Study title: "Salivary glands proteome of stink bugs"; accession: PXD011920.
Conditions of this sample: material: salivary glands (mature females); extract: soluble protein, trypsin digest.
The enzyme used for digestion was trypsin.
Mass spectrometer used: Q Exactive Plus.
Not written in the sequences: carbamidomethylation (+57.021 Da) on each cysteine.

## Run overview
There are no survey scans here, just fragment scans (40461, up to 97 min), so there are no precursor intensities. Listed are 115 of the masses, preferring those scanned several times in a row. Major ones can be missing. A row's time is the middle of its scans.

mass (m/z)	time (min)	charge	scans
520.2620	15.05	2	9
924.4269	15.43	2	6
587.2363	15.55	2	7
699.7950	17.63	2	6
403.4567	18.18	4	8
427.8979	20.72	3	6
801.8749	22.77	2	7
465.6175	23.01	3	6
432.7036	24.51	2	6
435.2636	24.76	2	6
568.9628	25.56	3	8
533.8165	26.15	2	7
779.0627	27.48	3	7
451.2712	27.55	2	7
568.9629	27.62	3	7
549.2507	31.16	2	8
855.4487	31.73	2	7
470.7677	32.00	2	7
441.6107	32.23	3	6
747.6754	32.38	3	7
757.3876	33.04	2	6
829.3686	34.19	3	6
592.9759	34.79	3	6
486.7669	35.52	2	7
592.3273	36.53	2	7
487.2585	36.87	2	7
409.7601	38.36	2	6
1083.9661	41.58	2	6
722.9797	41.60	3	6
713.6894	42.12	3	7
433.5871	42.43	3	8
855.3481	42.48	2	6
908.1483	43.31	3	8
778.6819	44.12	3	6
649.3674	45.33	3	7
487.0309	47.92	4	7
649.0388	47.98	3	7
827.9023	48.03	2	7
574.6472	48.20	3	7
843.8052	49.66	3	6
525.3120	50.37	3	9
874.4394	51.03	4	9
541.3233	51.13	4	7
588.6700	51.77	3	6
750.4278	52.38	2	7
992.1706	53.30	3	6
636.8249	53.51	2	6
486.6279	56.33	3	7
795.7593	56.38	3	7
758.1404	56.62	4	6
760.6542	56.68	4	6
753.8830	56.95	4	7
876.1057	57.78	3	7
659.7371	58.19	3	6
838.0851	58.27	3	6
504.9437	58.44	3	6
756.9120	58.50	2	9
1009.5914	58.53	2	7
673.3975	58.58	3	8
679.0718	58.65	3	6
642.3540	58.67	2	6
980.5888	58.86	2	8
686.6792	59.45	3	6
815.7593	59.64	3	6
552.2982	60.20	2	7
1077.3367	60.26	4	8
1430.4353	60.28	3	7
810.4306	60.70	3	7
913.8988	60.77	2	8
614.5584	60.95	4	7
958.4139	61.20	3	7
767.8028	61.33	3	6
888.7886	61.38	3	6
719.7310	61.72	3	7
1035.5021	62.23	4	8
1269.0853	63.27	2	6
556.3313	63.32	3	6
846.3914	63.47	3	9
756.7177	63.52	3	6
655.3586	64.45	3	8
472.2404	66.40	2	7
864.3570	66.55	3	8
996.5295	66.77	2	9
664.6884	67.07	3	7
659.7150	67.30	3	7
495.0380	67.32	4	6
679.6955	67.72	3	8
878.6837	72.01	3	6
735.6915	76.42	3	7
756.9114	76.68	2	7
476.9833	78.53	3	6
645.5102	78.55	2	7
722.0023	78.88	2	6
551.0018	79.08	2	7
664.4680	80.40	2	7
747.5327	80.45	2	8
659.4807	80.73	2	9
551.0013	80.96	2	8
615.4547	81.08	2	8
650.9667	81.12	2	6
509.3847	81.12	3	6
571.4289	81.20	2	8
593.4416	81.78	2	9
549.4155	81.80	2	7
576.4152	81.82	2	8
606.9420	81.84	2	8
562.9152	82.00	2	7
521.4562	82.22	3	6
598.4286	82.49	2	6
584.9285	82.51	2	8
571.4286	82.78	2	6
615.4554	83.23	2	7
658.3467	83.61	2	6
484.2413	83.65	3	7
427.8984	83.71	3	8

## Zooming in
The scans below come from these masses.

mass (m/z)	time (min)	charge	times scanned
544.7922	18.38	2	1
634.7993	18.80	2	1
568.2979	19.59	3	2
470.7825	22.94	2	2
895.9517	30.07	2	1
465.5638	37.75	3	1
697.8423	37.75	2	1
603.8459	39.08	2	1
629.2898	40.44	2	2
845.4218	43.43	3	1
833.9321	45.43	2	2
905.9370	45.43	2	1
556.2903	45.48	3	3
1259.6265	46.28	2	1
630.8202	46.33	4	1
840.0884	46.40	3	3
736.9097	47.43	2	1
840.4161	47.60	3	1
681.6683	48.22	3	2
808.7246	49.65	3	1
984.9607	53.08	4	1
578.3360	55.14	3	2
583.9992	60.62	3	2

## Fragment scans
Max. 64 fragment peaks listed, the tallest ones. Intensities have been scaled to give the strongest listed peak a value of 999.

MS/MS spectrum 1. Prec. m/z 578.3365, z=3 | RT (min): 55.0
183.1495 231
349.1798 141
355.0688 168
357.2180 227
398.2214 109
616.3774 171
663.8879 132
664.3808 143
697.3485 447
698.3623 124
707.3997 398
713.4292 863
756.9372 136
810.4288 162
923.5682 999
Fragment annotation: 349.1798 (b6^2), 357.2180 (y6^2), 398.2214 (internal IFH), 616.3774 (y5), 697.3485 (b6), 713.4292 (y6), 810.4288 (b7), 923.5682 (y8)
Best match: MPAIFHIPLPTLVQR
Match confidence: very likely, 90%
Other possibilities: n/a

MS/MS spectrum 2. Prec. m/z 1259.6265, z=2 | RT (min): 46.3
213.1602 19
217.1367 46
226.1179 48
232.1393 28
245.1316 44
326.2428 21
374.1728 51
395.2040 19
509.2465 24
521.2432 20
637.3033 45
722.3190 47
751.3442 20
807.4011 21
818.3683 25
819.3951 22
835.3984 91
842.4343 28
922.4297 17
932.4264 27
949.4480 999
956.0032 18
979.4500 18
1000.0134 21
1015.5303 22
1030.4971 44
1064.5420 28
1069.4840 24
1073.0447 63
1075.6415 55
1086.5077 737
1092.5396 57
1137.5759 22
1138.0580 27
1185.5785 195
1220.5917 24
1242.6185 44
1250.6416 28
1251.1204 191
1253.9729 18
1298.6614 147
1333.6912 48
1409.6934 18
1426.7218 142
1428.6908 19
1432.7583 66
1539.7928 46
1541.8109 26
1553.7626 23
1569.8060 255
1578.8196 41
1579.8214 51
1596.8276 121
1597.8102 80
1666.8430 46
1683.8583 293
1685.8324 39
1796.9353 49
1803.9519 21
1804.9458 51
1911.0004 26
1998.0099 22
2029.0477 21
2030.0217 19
Fragment annotation: 213.1602 (internal LV), 217.1367 (a2), 232.1393 (y2), 245.1316 (b2), 374.1728 (b3), 395.2040 (y3), 509.2465 (y4), 521.2432 (b4), 637.3033 (y5), 722.3190 (b6), 751.3442 (y6), 807.4011 (a7), 818.3683 (b7-17), 835.3984 (b7), 842.4343 (y15^2), 922.4297 (b8), 932.4264 (y8-17), 949.4480 (y8), 956.0032 (y17^2), 979.4500 (b9), 1064.5420 (y19-17^2), 1069.4840 (y9-17), 1073.0447 (y19^2), 1086.5077 (y9), 1092.5396 (b10), 1137.5759 (y20^2), 1185.5785 (y10), 1220.5917 (b11), 1250.6416 (precursor-18^2), 1251.1204 (precursor-17^2), 1298.6614 (y11), 1333.6912 (b12), 1409.6934 (y12-17), 1426.7218 (y12), 1432.7583 (b13), 1539.7928 (y13), 1541.8109 (a14), 1569.8060 (b14), 1578.8196 (y14-18), 1579.8214 (y14-17), 1596.8276 (y14), 1666.8430 (b15), 1683.8583 (y15), 1796.9353 (y16), 1911.0004 (y17), 1998.0099 (y18)
Best match: MLEFSNISGLQLVHPTNQNYGR
Match confidence: near certain, 99%
Other possibilities: n/a

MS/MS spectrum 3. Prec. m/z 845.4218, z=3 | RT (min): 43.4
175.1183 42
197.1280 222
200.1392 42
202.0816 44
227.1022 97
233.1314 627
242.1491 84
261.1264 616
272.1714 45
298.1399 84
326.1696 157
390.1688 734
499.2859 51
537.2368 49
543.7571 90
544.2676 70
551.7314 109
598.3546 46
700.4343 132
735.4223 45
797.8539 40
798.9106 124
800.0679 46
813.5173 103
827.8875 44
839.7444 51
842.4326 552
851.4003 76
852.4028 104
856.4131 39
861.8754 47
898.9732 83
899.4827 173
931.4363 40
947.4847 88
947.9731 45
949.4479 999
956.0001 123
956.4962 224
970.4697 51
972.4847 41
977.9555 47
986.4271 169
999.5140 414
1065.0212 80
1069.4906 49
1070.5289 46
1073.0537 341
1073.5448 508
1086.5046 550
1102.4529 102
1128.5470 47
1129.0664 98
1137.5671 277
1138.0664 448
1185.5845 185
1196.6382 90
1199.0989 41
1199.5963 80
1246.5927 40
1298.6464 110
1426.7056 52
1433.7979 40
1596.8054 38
Relative to scan 2, this peptide measures about 16.01 Da heavier. Shared peaks include that scan's y10, y11, y12, y14, y15^2, y17^2, y19^2 and y20^2. Moved by the same mass: scan 2's b3 to 390.1688, b4 to 537.2368, b7 to 851.4003.
Fragment annotation: 175.1183 (y1), 197.1280 (b2-64), 202.0816 (internal SN), 233.1314 (a2), 242.1491 (internal LQ), 261.1264 (b2), 326.1696 (b3-64), 390.1688 (b3), 537.2368 (b4), 543.7571 (y9^2), 798.9106 (y14^2), 839.7444 (precursor-17^3), 842.4326 (y15^2), 851.4003 (b7), 852.4028 (y7), 898.9732 (y16^2), 899.4827 (y16^2 isotope), 931.4363 (y8-18), 947.4847 (y17-17^2), 949.4479 (y8), 956.0001 (y17^2), 956.4962 (y17^2 isotope), 999.5140 (y18^2), 1069.4906 (y9-17), 1070.5289 (b19^2), 1073.0537 (y19^2), 1086.5046 (y9), 1128.5470 (y20-18^2), 1129.0664 (y20-17^2), 1137.5671 (y20^2), 1138.0664 (y20^2 isotope), 1185.5845 (y10), 1298.6464 (y11), 1426.7056 (y12), 1596.8054 (y14)
Best match: M(ox)LEFSNISGLQLVHPTNQNYGR
Match confidence: near certain, 99%
Other possibilities: n/a

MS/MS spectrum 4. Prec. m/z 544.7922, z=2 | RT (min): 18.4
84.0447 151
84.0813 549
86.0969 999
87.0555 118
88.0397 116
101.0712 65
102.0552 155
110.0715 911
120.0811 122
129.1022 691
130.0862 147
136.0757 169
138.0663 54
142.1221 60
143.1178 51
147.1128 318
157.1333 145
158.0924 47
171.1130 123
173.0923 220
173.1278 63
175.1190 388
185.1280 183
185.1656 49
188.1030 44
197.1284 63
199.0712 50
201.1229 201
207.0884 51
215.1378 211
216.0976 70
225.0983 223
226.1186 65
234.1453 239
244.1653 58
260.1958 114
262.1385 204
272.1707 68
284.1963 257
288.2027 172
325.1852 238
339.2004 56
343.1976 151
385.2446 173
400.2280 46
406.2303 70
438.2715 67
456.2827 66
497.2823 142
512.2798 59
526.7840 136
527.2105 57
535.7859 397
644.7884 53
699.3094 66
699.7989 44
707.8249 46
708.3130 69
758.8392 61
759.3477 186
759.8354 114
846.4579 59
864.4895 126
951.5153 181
Fragment annotation: 84.0813 (immonium K-17), 86.0969 (immonium L/I), 110.0715 (immonium H), 129.1022 (y1-18), 130.0862 (y1-17), 147.1128 (y1), 207.0884 (b2-18), 225.0983 (b2), 234.1453 (y2), 406.2303 (y4), 535.7859 (precursor-18^2), 864.4895 (y8), 951.5153 (y9)
Best match: HSTMLLTASK
Match confidence: likely, 80%
Other possibilities: anything else, long shot, 20%

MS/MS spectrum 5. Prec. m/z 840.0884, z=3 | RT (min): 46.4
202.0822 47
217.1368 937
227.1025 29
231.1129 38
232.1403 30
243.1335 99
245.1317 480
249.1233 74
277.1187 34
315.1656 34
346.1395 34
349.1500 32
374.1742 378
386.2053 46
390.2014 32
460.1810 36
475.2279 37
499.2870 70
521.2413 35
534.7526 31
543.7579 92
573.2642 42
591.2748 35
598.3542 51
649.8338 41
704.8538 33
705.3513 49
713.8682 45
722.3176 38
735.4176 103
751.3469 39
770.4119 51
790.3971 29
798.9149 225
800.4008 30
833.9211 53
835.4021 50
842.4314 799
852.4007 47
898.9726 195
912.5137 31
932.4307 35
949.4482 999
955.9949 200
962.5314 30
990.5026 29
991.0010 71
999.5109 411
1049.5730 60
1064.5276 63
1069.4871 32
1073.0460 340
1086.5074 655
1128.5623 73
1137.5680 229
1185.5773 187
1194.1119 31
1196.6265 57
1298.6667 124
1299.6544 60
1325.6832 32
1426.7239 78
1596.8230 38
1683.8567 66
Same neutral mass as scan 2, in a different charge state and at about the same time. The peaks in common include scan 2's y11, y12, y14, y15, y15^2, y17^2, y19^2 and y20^2.
Fragment annotation: 202.0822 (internal SN), 217.1368 (a2), 232.1403 (y2), 243.1335 (internal LE), 245.1317 (b2), 249.1233 (internal EF-28), 277.1187 (internal EF), 315.1656 (internal SNI), 349.1500 (internal FSN), 374.1742 (b3), 386.2053 (internal SGLQ), 390.2014 (internal LEF), 475.2279 (y8^2), 521.2413 (b4), 534.7526 (y9-18^2), 543.7579 (y9^2), 649.8338 (y11^2), 704.8538 (y12-18^2), 705.3513 (y12-17^2), 713.8682 (y12^2), 722.3176 (b6), 751.3469 (y6), 770.4119 (y13^2), 790.3971 (y14-17^2), 798.9149 (y14^2), 835.4021 (b7), 842.4314 (y15^2), 852.4007 (y7), 898.9726 (y16^2), 932.4307 (y8-17), 949.4482 (y8), 955.9949 (y17^2), 990.5026 (y18-18^2), 991.0010 (y18-17^2), 999.5109 (y18^2), 1064.5276 (y19-17^2), 1069.4871 (y9-17), 1073.0460 (y19^2), 1086.5074 (y9), 1128.5623 (y20-18^2), 1137.5680 (y20^2), 1185.5773 (y10), 1194.1119 (y21^2), 1298.6667 (y11), 1426.7239 (y12), 1596.8230 (y14), 1683.8567 (y15)
Best match: MLEFSNISGLQLVHPTNQNYGR
Match confidence: near certain, 99%
Other possibilities: n/a

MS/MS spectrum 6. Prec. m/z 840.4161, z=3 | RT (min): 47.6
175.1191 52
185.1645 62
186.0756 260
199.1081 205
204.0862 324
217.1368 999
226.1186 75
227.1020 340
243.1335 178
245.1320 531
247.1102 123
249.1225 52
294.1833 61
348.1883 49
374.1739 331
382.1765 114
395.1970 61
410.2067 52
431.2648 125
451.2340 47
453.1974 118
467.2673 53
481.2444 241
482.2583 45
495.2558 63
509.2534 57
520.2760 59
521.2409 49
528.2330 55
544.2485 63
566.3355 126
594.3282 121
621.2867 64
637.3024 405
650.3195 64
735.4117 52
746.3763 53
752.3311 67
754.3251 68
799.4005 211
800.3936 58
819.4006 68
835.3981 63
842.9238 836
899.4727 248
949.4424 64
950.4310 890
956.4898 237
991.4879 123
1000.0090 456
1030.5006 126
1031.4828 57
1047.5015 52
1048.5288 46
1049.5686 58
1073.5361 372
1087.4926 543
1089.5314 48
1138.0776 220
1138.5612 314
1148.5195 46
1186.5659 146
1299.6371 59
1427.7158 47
Against scan 5, the neutral mass is about 0.98 Da heavier. Shared peaks include scan 5's b2, b3, b4 and b7. Moved by the same mass, divided by the ion's charge: scan 5's y6 to 752.3311, y8 to 950.4310, y9 to 1087.4926, y9^2 to 544.2485, y10 to 1186.5659.
Fragment annotation: 175.1191 (y1), 199.1081 (internal PT), 217.1368 (a2), 243.1335 (internal LE), 245.1320 (b2), 374.1739 (b3), 395.1970 (y3), 509.2534 (y4), 521.2409 (b4), 544.2485 (y9^2), 637.3024 (y5), 650.3195 (y11^2), 752.3311 (y6), 799.4005 (y14^2), 835.3981 (b7), 842.9238 (y15^2), 899.4727 (y16^2), 950.4310 (y8), 956.4898 (y17^2), 991.4879 (y18-17^2), 1000.0090 (y18^2), 1073.5361 (y19^2), 1087.4926 (y9), 1138.0776 (y20^2), 1186.5659 (y10), 1299.6371 (y11), 1427.7158 (y12)
Best match: MLEFSNISGLQLVHPTN(deam)QNYGR
Match confidence: near certain, 98%
Other possibilities: n/a

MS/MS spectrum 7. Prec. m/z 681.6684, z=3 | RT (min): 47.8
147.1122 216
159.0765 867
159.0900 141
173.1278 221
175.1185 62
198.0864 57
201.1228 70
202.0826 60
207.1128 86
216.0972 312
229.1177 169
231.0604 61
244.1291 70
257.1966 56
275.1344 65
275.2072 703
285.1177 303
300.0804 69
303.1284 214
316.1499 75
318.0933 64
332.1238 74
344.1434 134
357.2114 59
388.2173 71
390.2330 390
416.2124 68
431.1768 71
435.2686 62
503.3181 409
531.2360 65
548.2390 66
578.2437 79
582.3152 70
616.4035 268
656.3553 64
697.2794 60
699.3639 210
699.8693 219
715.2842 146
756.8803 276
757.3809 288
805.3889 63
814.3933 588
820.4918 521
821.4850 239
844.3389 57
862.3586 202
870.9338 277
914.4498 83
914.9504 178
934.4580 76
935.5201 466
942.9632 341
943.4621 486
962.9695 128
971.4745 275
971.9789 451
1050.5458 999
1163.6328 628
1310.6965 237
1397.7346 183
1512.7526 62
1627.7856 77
Fragment annotation: 147.1122 (y1), 159.0765 (b2), 173.1278 (internal SL-28), 198.0864 (b3-18), 201.1228 (internal SL), 202.0826 (internal GGS), 216.0972 (b3), 229.1177 (internal LD), 231.0604 (internal DD), 244.1291 (internal DK), 257.1966 (y2-18), 275.1344 (a4), 275.2072 (y2), 285.1177 (b4-18), 300.0804 (internal DDS-18), 303.1284 (b4), 316.1499 (internal SLD), 318.0933 (internal DDS), 344.1434 (internal LDD), 357.2114 (internal LDK), 388.2173 (a5), 390.2330 (y3), 416.2124 (b5), 431.1768 (internal SLDD), 503.3181 (y4), 531.2360 (b6), 582.3152 (y10^2), 616.4035 (y5), 699.3639 (y12^2), 699.8693 (y12^2 isotope), 715.2842 (b8-18), 756.8803 (y13^2), 757.3809 (y13^2 isotope), 805.3889 (y14-18^2), 814.3933 (y14^2), 820.4918 (y7), 862.3586 (b9-18), 870.9338 (y15^2), 914.4498 (y16^2), 914.9504 (y16^2 isotope), 934.4580 (y17-17^2), 935.5201 (y8), 942.9632 (y17^2), 943.4621 (y17^2 isotope), 962.9695 (y18-17^2), 971.4745 (y18^2), 971.9789 (y18^2 isotope), 1050.5458 (y9), 1163.6328 (y10), 1310.6965 (y11), 1397.7346 (y12), 1512.7526 (y13), 1627.7856 (y14)
Best match: TGGSLDDSFLDDGFLLDKK
Match confidence: near certain, 99%
Other possibilities: n/a

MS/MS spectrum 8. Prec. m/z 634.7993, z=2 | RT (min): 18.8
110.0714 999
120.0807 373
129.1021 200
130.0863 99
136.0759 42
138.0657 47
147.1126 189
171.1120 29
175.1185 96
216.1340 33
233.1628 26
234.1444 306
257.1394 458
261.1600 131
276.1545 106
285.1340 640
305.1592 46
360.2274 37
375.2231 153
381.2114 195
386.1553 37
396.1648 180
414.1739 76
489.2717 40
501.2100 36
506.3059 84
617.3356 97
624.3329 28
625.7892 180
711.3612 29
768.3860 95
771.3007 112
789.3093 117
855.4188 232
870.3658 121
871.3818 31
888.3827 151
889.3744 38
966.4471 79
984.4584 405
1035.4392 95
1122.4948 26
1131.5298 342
Fragment annotation: 110.0714 (immonium H), 120.0807 (immonium F), 129.1021 (y1-18), 130.0863 (y1-17), 147.1126 (y1), 216.1340 (y2-18), 234.1444 (y2), 257.1394 (a2), 285.1340 (b2), 381.2114 (y3), 386.1553 (b8-18^2), 396.1648 (b3-18), 414.1739 (b3), 501.2100 (b4), 624.3329 (y6), 625.7892 (precursor-18^2), 711.3612 (y7), 768.3860 (y8), 771.3007 (b8-18), 789.3093 (b8), 855.4188 (y9), 870.3658 (b9-18), 888.3827 (b9), 966.4471 (y10-18), 984.4584 (y10), 1035.4392 (b10), 1131.5298 (y11)
Best match: HFESGSGSVFSK
Match confidence: near certain, 99%
Other possibilities: n/a

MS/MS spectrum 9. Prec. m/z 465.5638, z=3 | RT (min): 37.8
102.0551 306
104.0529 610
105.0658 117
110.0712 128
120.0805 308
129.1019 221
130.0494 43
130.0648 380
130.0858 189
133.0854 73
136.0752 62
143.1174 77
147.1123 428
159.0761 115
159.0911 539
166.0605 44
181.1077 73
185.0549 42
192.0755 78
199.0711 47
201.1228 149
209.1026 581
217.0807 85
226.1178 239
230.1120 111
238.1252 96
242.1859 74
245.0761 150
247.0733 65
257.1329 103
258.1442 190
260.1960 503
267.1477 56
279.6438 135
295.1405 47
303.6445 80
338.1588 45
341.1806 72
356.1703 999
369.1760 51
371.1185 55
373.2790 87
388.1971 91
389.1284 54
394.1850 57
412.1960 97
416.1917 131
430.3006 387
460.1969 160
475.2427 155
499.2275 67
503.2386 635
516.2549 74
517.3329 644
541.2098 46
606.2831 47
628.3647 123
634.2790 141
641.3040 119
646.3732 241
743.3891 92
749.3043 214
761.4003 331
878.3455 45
Fragment annotation: 102.0551 (immonium E), 104.0529 (immonium M), 110.0712 (immonium H), 120.0805 (immonium F), 129.1019 (y1-18), 130.0858 (y1-17), 147.1123 (y1), 181.1077 (a2), 199.0711 (internal ES-18), 209.1026 (b2), 217.0807 (internal ES), 242.1859 (y2-18), 245.0761 (internal DE), 247.0733 (internal MD), 258.1442 (internal SGI), 260.1960 (y2), 267.1477 (internal FF-28), 295.1405 (internal FF), 338.1588 (b3-18), 356.1703 (b3), 373.2790 (y3), 389.1284 (internal DESG), 430.3006 (y4), 475.2427 (a4), 503.2386 (b4), 517.3329 (y5), 541.2098 (internal FFMD), 606.2831 (a5), 628.3647 (y6-18), 634.2790 (b5), 646.3732 (y6), 743.3891 (y7-18), 749.3043 (b6), 761.4003 (y7), 878.3455 (b7)
Best match: AHFFMDESGILK
Match confidence: toss-up, 60%
Other possibilities: AHFFMDESGLLK, long shot, 35%

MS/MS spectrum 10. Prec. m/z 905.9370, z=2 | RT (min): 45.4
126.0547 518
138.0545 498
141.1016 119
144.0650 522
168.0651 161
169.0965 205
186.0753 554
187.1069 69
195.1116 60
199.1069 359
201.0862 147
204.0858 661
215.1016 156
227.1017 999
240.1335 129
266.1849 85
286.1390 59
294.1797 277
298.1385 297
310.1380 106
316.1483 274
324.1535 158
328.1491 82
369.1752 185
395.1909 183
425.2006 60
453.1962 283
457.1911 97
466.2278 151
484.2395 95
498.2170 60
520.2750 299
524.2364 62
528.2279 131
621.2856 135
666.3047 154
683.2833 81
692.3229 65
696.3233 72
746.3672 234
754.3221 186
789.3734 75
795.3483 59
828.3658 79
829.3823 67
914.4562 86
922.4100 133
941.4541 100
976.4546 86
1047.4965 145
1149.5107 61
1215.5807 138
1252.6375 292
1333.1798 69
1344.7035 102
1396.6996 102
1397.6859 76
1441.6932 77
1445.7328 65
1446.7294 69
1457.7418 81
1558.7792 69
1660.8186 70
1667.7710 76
Fragment annotation: 187.1069 (a2), 215.1016 (b2), 286.1390 (b3), 828.3658 (y6), 941.4541 (y7), 1252.6375 (y10), 1396.6996 (y12)
Best match: VDAEGSPTLLNCLMYK
Match confidence: very likely, 90%
Other possibilities: n/a

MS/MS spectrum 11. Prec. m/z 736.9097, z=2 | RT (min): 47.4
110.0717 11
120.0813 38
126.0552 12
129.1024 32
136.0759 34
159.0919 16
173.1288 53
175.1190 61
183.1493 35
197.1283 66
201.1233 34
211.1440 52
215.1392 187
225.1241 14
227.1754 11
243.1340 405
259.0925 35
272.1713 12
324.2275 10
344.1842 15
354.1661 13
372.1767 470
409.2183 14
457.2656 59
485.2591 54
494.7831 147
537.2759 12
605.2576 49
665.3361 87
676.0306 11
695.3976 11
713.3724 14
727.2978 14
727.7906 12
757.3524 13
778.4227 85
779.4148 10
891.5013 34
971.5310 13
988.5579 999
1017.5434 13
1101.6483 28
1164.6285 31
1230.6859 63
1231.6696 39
Fragment annotation: 120.0813 (immonium F), 175.1190 (y1), 183.1493 (internal IP-28), 211.1440 (internal IP), 215.1392 (a2), 225.1241 (b2-18), 227.1754 (internal LL), 243.1340 (b2), 259.0925 (internal EE), 324.2275 (internal IPL), 344.1842 (a3), 354.1661 (b3-18), 372.1767 (b3), 409.2183 (y3), 457.2656 (a4), 485.2591 (b4), 494.7831 (y8^2), 537.2759 (y4), 665.3361 (y5), 695.3976 (b6), 778.4227 (y6), 891.5013 (y7), 971.5310 (y8-17), 988.5579 (y8), 1101.6483 (y9), 1230.6859 (y10)
Best match: LEEIPLLQQSFR
Match confidence: near certain, 99%
Other possibilities: n/a

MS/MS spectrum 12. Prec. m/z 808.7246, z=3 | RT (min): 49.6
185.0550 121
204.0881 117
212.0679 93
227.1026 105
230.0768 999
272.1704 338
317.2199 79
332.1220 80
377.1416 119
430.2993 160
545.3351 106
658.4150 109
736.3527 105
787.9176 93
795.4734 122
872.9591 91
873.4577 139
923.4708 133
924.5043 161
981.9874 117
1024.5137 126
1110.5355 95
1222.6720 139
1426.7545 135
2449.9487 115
Fragment annotation: 212.0679 (b2-18), 230.0768 (b2), 317.2199 (y3), 377.1416 (b3), 430.2993 (y4), 545.3351 (y5), 658.4150 (y6), 795.4734 (y7), 872.9591 (y16^2), 873.4577 (y16^2 isotope), 923.4708 (y17^2), 924.5043 (y8), 1024.5137 (y19^2), 1222.6720 (y11), 1426.7545 (y13)
Best match: DNFSDTGNFGFGIQEHIDLGIK
Match confidence: near certain, 99%
Other possibilities: n/a

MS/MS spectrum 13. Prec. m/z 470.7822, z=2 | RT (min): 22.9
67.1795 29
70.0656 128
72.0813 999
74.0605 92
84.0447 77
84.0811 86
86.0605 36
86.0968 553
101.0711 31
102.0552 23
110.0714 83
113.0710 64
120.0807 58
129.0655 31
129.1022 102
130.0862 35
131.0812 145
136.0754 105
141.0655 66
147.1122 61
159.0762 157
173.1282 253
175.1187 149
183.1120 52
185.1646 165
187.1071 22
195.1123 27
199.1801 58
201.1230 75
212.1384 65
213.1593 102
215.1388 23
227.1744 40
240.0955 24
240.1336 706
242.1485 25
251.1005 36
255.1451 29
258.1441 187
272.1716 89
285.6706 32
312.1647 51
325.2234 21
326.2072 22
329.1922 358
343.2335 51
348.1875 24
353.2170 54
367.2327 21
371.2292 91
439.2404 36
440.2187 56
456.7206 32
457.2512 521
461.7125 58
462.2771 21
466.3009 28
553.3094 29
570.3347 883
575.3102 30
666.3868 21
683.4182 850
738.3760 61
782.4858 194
Fragment annotation: 70.0656 (immonium P), 72.0813 (immonium V), 74.0605 (immonium T), 84.0447 (immonium Q-17), 86.0968 (immonium L/I), 101.0711 (immonium Q), 131.0812 (a2), 141.0655 (b2-18), 159.0762 (b2), 173.1282 (internal TV-28), 175.1187 (y1), 183.1120 (internal TV-18), 185.1646 (internal VL-28), 199.1801 (internal LL-28), 201.1230 (internal TV), 213.1593 (internal VL), 227.1744 (internal LL), 240.1336 (b3-18), 242.1485 (internal LQ), 255.1451 (y2-17), 258.1441 (b3), 272.1716 (y2), 285.6706 (y5^2), 312.1647 (y3-17), 329.1922 (y3), 343.2335 (a4), 353.2170 (b4-18), 371.2292 (b4), 439.2404 (y4-18), 457.2512 (y4), 466.3009 (b5-18), 553.3094 (y5-17), 570.3347 (y5), 666.3868 (y6-17), 683.4182 (y6), 782.4858 (y7)
Best match: GTVLLQGPR
Match confidence: toss-up, 50%
Other possibilities: GTVLIQGPR, toss-up, 50%

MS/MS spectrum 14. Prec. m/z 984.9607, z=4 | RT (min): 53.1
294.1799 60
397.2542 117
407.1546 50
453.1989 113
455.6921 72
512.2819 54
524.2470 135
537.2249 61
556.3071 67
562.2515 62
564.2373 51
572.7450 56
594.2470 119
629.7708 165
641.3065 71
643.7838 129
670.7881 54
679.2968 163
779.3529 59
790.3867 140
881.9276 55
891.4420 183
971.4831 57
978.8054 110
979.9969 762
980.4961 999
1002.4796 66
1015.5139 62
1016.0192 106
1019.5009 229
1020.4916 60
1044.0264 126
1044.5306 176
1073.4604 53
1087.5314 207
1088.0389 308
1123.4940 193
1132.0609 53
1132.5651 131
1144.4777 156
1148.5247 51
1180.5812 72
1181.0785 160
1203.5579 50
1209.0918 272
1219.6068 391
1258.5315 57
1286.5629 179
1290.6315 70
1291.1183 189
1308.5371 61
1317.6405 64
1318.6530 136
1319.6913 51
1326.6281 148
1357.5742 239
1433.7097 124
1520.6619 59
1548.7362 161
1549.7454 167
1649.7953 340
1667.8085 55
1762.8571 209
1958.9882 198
Fragment annotation: 397.2542 (y3), 407.1546 (internal YGGE), 512.2819 (y4), 562.2515 (b10^2), 643.7838 (b11^2), 670.7881 (b12-17^2), 679.2968 (b12^2), 790.3867 (y6), 881.9276 (y15^2), 891.4420 (y7), 971.4831 (y17-17^2), 979.9969 (y17^2), 980.4961 (y17^2 isotope), 1002.4796 (y8-17), 1015.5139 (y18^2), 1016.0192 (y18^2 isotope), 1019.5009 (y8), 1020.4916 (y28^3), 1044.0264 (y19^2), 1044.5306 (y19^2 isotope), 1087.5314 (y20^2), 1088.0389 (y20^2 isotope), 1123.4940 (b10), 1132.5651 (y9), 1180.5812 (y22^2), 1181.0785 (y22^2 isotope), 1209.0918 (y23^2), 1219.6068 (y10), 1286.5629 (b11), 1290.6315 (y24^2), 1317.6405 (y25-17^2), 1357.5742 (b12), 1433.7097 (y12), 1520.6619 (b13), 1548.7362 (y13), 1549.7454 (y13 isotope), 1649.7953 (y14), 1762.8571 (y15), 1958.9882 (y17)
Best match: VNPSQTHNNMYAYGGESGAPVLTDDVSLQTFMDHLK
Match confidence: near certain, 99%
Other possibilities: n/a

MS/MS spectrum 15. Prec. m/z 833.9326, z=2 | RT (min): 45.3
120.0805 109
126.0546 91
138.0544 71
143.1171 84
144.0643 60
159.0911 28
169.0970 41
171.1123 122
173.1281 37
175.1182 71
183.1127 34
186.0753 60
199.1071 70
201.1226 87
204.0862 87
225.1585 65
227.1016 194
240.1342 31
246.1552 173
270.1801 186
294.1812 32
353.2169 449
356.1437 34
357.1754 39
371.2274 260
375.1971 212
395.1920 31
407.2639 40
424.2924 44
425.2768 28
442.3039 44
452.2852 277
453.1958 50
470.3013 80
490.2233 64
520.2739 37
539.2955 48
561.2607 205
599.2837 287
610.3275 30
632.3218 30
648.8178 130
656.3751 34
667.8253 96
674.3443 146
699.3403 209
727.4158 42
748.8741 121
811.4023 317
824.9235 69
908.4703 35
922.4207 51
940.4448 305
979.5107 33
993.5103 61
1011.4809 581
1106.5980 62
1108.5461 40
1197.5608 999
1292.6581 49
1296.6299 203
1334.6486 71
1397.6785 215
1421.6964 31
Fragment annotation: 143.1171 (a2), 159.0911 (immonium W), 171.1123 (b2), 173.1281 (internal VT-28), 175.1182 (y1), 183.1127 (internal VT-18), 201.1226 (internal VT), 246.1552 (y2), 270.1801 (b3), 353.2169 (b4-18), 371.2274 (b4), 375.1971 (y3), 452.2852 (b5-18), 490.2233 (y4), 561.2607 (y5), 599.2837 (y10^2), 648.8178 (y11^2), 656.3751 (b6), 674.3443 (y6), 699.3403 (y12^2), 727.4158 (b7), 748.8741 (y13^2), 811.4023 (y7), 824.9235 (precursor-18^2), 940.4448 (y8), 993.5103 (b9), 1011.4809 (y9), 1106.5980 (b10), 1197.5608 (y10), 1292.6581 (b12), 1296.6299 (y11), 1397.6785 (y12), 1421.6964 (b13)
Best match: GLVTVWAEHIADEAR
Match confidence: near certain, 99%
Other possibilities: n/a

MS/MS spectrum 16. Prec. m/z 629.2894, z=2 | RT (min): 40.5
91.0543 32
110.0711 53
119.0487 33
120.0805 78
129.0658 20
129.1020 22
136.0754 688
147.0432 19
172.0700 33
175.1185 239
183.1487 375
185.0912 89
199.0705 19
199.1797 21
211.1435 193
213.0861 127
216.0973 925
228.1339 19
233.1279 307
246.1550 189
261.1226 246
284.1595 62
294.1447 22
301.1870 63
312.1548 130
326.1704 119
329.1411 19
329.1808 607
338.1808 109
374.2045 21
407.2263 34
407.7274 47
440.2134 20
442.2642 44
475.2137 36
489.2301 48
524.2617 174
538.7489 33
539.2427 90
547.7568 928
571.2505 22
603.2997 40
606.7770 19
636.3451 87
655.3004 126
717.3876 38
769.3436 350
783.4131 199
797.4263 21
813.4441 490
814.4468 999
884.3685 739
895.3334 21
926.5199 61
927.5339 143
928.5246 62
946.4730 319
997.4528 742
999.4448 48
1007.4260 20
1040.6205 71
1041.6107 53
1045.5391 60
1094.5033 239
Fragment annotation: 136.0754 (immonium Y), 175.1185 (y1), 183.1487 (internal PL-28), 211.1435 (internal PL), 233.1279 (a2), 261.1226 (b2), 326.1704 (internal PLD), 338.1808 (y2), 374.2045 (b3), 440.2134 (internal PLDN), 489.2301 (b4), 524.2617 (y3), 538.7489 (y8-18^2), 539.2427 (y8-17^2), 547.7568 (y8^2), 571.2505 (internal PLDNM), 655.3004 (y4), 769.3436 (y5), 884.3685 (y6), 997.4528 (y7), 1094.5033 (y8)
Best match: YPLDNMWYR
Match confidence: near certain, 99%
Other possibilities: n/a

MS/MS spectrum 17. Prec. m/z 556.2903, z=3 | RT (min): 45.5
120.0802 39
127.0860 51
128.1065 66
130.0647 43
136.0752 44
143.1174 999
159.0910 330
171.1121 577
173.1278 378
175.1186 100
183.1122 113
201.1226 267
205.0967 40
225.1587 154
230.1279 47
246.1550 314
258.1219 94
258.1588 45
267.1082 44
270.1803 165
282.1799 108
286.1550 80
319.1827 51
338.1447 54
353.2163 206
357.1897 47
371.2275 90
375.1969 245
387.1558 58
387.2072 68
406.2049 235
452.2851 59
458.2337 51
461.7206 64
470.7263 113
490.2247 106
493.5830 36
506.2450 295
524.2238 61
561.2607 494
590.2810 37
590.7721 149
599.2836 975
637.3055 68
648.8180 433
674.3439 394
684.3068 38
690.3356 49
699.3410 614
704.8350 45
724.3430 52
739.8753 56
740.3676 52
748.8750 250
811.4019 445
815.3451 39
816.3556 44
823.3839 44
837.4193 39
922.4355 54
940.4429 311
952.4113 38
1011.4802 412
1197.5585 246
The same neutral mass as scan 15, at another charge and at about the same time. The peaks in common include scan 15's y7, y8, y9, y10, y10^2, y11^2, y12^2 and y13^2.
Fragment annotation: 143.1174 (a2), 159.0910 (immonium W), 171.1121 (b2), 173.1278 (internal VT-28), 175.1186 (y1), 183.1122 (internal VT-18), 201.1226 (internal VT), 230.1279 (internal WA-28), 246.1550 (y2), 258.1219 (internal WA), 258.1588 (internal VW-28), 267.1082 (internal EH), 270.1803 (b3), 286.1550 (internal VW), 338.1447 (internal AEH), 353.2163 (b4-18), 357.1897 (y3-18), 371.2275 (b4), 375.1969 (y3), 406.2049 (y7^2), 452.2851 (b5-18), 461.7206 (y8-18^2), 470.7263 (y8^2), 490.2247 (y4), 506.2450 (y9^2), 524.2238 (internal WAEH), 561.2607 (y5), 590.2810 (y10-18^2), 590.7721 (y10-17^2), 599.2836 (y10^2), 648.8180 (y11^2), 674.3439 (y6), 690.3356 (y12-18^2), 699.3410 (y12^2), 739.8753 (y13-18^2), 740.3676 (y13-17^2), 748.8750 (y13^2), 811.4019 (y7), 922.4355 (y8-18), 940.4429 (y8), 1011.4802 (y9), 1197.5585 (y10)
Best match: GLVTVWAEHIADEAR
Match confidence: near certain, 99%
Other possibilities: n/a

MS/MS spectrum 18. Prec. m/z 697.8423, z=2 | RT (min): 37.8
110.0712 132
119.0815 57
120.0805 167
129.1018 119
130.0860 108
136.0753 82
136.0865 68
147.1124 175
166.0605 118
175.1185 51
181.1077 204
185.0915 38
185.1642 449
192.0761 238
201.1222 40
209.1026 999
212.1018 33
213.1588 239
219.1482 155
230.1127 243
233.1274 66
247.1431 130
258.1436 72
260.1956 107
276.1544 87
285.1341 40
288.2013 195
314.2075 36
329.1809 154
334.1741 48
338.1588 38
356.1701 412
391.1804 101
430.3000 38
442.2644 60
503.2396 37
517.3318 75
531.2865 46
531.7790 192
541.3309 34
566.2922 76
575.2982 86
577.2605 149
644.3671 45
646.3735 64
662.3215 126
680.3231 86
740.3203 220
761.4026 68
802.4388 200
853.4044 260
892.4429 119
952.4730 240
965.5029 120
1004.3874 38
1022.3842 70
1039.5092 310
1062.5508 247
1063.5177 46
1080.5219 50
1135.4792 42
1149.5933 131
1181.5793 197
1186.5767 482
Fragment annotation: 110.0712 (immonium H), 120.0805 (immonium F), 129.1018 (y1-18), 130.0860 (y1-17), 147.1124 (y1), 181.1077 (a2), 209.1026 (b2), 258.1436 (internal SGI), 260.1956 (y2), 285.1341 (internal HF), 338.1588 (b3-18), 356.1701 (b3), 430.3000 (y4), 503.2396 (b4), 517.3318 (y5), 646.3735 (y6), 662.3215 (y11^2), 761.4026 (y7), 892.4429 (y8), 1004.3874 (b9-18), 1039.5092 (y9), 1135.4792 (b10), 1186.5767 (y10)
Best match: AHFFMDESGILK
Match confidence: toss-up, 60%
Other possibilities: AHFFMDESGLLK, long shot, 35%
Apparently also in the isolation window: IVTQVIYWDEK, 2+, precursor 697.37. Ions: 213.1588 (b2), 276.1544 (y2), 314.2075 (b3), 391.1804 (y3), 442.2644 (b4), 541.3309 (b5), 577.2605 (y4), 740.3203 (y5), 853.4044 (y6), 952.4730 (y7), 1181.5793 (y9)

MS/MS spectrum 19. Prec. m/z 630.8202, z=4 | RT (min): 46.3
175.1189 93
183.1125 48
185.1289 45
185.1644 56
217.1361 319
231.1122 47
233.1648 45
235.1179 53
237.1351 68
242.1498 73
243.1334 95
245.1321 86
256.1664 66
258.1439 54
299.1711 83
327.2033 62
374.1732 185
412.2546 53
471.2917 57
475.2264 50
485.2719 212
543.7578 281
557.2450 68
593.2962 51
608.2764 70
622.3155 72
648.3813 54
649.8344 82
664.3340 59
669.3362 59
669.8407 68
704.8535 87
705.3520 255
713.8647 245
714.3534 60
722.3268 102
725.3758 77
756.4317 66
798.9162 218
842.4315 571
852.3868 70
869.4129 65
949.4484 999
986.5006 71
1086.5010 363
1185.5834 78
Fragment annotation: 175.1189 (y1), 217.1361 (a2), 235.1179 (internal HP), 237.1351 (internal VH), 242.1498 (internal LQ), 243.1334 (internal LE), 245.1321 (b2), 258.1439 (internal ISG), 299.1711 (internal GLQ), 374.1732 (b3), 412.2546 (internal GLQL), 475.2264 (y8^2), 543.7578 (y9^2), 593.2962 (y10^2), 608.2764 (b5), 649.8344 (y11^2), 704.8535 (y12-18^2), 705.3520 (y12-17^2), 713.8647 (y12^2), 722.3268 (b6), 798.9162 (y14^2), 842.4315 (y15^2), 852.3868 (y7), 949.4484 (y8), 1086.5010 (y9), 1185.5834 (y10)
Best match: MLEFSNISGLQLVHPTNQNYGR with an M+2 precursor
Match confidence: near certain, 99%
Other possibilities: n/a

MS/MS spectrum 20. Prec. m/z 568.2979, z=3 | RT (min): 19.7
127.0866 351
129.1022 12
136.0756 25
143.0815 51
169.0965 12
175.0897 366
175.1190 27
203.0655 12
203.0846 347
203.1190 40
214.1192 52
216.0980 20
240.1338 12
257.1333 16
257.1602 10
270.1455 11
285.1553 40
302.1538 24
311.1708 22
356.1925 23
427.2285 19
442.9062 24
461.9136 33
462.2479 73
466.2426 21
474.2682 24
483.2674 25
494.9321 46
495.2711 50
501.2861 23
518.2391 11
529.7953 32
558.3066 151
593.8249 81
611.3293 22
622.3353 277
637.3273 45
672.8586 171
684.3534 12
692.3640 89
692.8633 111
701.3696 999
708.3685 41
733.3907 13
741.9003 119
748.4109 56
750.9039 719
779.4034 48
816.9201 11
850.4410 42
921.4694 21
Fragment annotation: 169.0965 (internal PA), 175.0897 (a2), 175.1190 (y1), 203.0846 (b2), 216.0980 (internal GTG), 302.1538 (b3), 466.2426 (y5-17), 483.2674 (y5), 501.2861 (y10^2), 529.7953 (y11^2), 558.3066 (y12^2), 593.8249 (y13^2), 622.3353 (y14^2), 672.8586 (y15^2), 692.3640 (y16-18^2), 692.8633 (y16-17^2), 701.3696 (y16^2), 741.9003 (y17-18^2), 748.4109 (y8), 750.9039 (y17^2)
Best match: AMVGTGAGGPRPPAPGGPR
Match confidence: near certain, 99%
Other possibilities: n/a

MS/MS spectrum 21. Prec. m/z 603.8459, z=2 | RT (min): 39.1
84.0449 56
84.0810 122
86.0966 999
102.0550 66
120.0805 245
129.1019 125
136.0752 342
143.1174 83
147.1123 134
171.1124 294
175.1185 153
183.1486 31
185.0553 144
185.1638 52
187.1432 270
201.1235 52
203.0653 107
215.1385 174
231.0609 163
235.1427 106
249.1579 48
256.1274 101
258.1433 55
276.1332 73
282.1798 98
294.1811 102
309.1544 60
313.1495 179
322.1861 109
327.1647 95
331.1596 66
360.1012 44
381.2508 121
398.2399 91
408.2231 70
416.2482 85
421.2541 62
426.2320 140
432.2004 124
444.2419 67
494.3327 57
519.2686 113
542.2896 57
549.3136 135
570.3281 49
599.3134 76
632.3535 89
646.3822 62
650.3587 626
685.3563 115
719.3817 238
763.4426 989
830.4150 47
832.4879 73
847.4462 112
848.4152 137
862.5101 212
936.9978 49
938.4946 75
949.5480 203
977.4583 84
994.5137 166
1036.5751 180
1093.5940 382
Fragment annotation: 84.0449 (immonium Q-17), 86.0966 (immonium L/I), 120.0805 (immonium F), 143.1174 (a2), 171.1124 (b2), 175.1185 (y1), 187.1432 (internal IT-28), 215.1385 (internal IT), 258.1433 (b3), 322.1861 (y2), 327.1647 (b4-18), 331.1596 (internal GSSV), 416.2482 (a5), 421.2541 (y3), 426.2320 (b5-18), 444.2419 (b5), 549.3136 (y4), 632.3535 (y5-18), 650.3587 (y5), 763.4426 (y6), 862.5101 (y7), 949.5480 (y8), 1036.5751 (y9), 1093.5940 (y10)
Best match: IGSSVITQVFR
Match confidence: near certain, 99%
Other possibilities: n/a

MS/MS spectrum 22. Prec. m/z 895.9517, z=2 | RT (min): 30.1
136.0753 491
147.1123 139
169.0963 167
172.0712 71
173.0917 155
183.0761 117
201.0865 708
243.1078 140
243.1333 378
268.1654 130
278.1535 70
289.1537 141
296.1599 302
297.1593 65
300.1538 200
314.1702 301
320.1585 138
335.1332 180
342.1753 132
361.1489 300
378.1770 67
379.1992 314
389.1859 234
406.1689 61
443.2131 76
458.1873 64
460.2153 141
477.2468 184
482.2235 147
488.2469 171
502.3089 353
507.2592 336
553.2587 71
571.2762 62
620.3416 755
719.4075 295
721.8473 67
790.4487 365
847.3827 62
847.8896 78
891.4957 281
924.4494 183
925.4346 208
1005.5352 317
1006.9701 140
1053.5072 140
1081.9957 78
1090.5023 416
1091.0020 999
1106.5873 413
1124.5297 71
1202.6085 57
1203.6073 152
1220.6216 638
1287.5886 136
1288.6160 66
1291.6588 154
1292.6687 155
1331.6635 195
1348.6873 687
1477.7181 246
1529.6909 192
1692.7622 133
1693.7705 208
Fragment annotation: 147.1123 (y1), 173.0917 (a2), 183.0761 (b2-18), 201.0865 (b2), 243.1078 (internal GAN), 243.1333 (internal LE), 278.1535 (y2), 296.1599 (b3-18), 300.1538 (internal LEG), 314.1702 (b3), 379.1992 (y3), 443.2131 (b4), 482.2235 (b5-18), 507.2592 (y4), 553.2587 (b6-18), 571.2762 (b6), 620.3416 (y5), 719.4075 (y6), 790.4487 (y7), 891.4957 (y8), 1005.5352 (y9), 1106.5873 (y10), 1202.6085 (y11-18), 1203.6073 (y11-17), 1220.6216 (y11), 1291.6588 (y12), 1292.6687 (y12 isotope), 1331.6635 (y13-17), 1348.6873 (y13), 1477.7181 (y14)
Best match: EALEGANTNTAVLQTMK
Match confidence: near certain, 99%
Other possibilities: n/a

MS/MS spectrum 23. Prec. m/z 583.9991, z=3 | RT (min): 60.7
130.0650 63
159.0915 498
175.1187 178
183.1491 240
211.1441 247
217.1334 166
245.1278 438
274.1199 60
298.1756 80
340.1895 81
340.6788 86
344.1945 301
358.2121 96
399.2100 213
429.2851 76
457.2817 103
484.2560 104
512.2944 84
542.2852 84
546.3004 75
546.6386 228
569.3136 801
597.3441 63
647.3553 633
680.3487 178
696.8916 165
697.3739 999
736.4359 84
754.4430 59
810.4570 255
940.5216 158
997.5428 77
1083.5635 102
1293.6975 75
Fragment annotation: 159.0915 (immonium W), 175.1187 (y1), 183.1491 (a2), 211.1441 (b2), 217.1334 (internal PF-28), 245.1278 (internal PF), 274.1199 (internal SW), 298.1756 (internal PLS), 340.1895 (y6-18^2), 340.6788 (y6-17^2), 344.1945 (internal PFV), 358.2121 (b3), 399.2100 (y3), 429.2851 (a4), 457.2817 (b4), 484.2560 (internal PLSW), 512.2944 (y4), 542.2852 (y9^2), 546.3004 (y14^3), 569.3136 (y5), 647.3553 (y11^2), 680.3487 (y6-17), 696.8916 (y12^2), 697.3739 (y6), 736.4359 (b7-18), 754.4430 (b7), 810.4570 (y7), 940.5216 (b8), 1083.5635 (y9), 1293.6975 (y11)
Best match: LPFVPLSWIQGLSHR
Match confidence: near certain, 99%
Other possibilities: n/a

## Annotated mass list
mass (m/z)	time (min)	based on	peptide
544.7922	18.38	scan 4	HSTMLLTASK (uncertain)
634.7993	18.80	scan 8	HFESGSGSVFSK
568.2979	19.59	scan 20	AMVGTGAGGPRPPAPGGPR
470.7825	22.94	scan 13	GTVLLQGPR (I or L uncertain)
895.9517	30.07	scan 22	EALEGANTNTAVLQTMK
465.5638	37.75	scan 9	AHFFMDESGILK (I or L uncertain)
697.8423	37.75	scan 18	AHFFMDESGILK (I or L uncertain)
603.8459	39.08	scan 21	IGSSVITQVFR
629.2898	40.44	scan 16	YPLDNMWYR
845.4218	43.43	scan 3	M(ox)LEFSNISGLQLVHPTNQNYGR
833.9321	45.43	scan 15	GLVTVWAEHIADEAR
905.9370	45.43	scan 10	VDAEGSPTLLNCLMYK
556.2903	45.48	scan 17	GLVTVWAEHIADEAR
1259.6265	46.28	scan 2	MLEFSNISGLQLVHPTNQNYGR
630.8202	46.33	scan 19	MLEFSNISGLQLVHPTNQNYGR with an M+2 precursor
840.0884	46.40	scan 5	MLEFSNISGLQLVHPTNQNYGR
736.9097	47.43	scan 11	LEEIPLLQQSFR
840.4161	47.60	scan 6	MLEFSNISGLQLVHPTN(deam)QNYGR
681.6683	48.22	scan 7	TGGSLDDSFLDDGFLLDKK
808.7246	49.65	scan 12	DNFSDTGNFGFGIQEHIDLGIK
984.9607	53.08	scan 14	VNPSQTHNNMYAYGGESGAPVLTDDVSLQTFMDHLK
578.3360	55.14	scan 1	MPAIFHIPLPTLVQR
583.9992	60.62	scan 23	LPFVPLSWIQGLSHR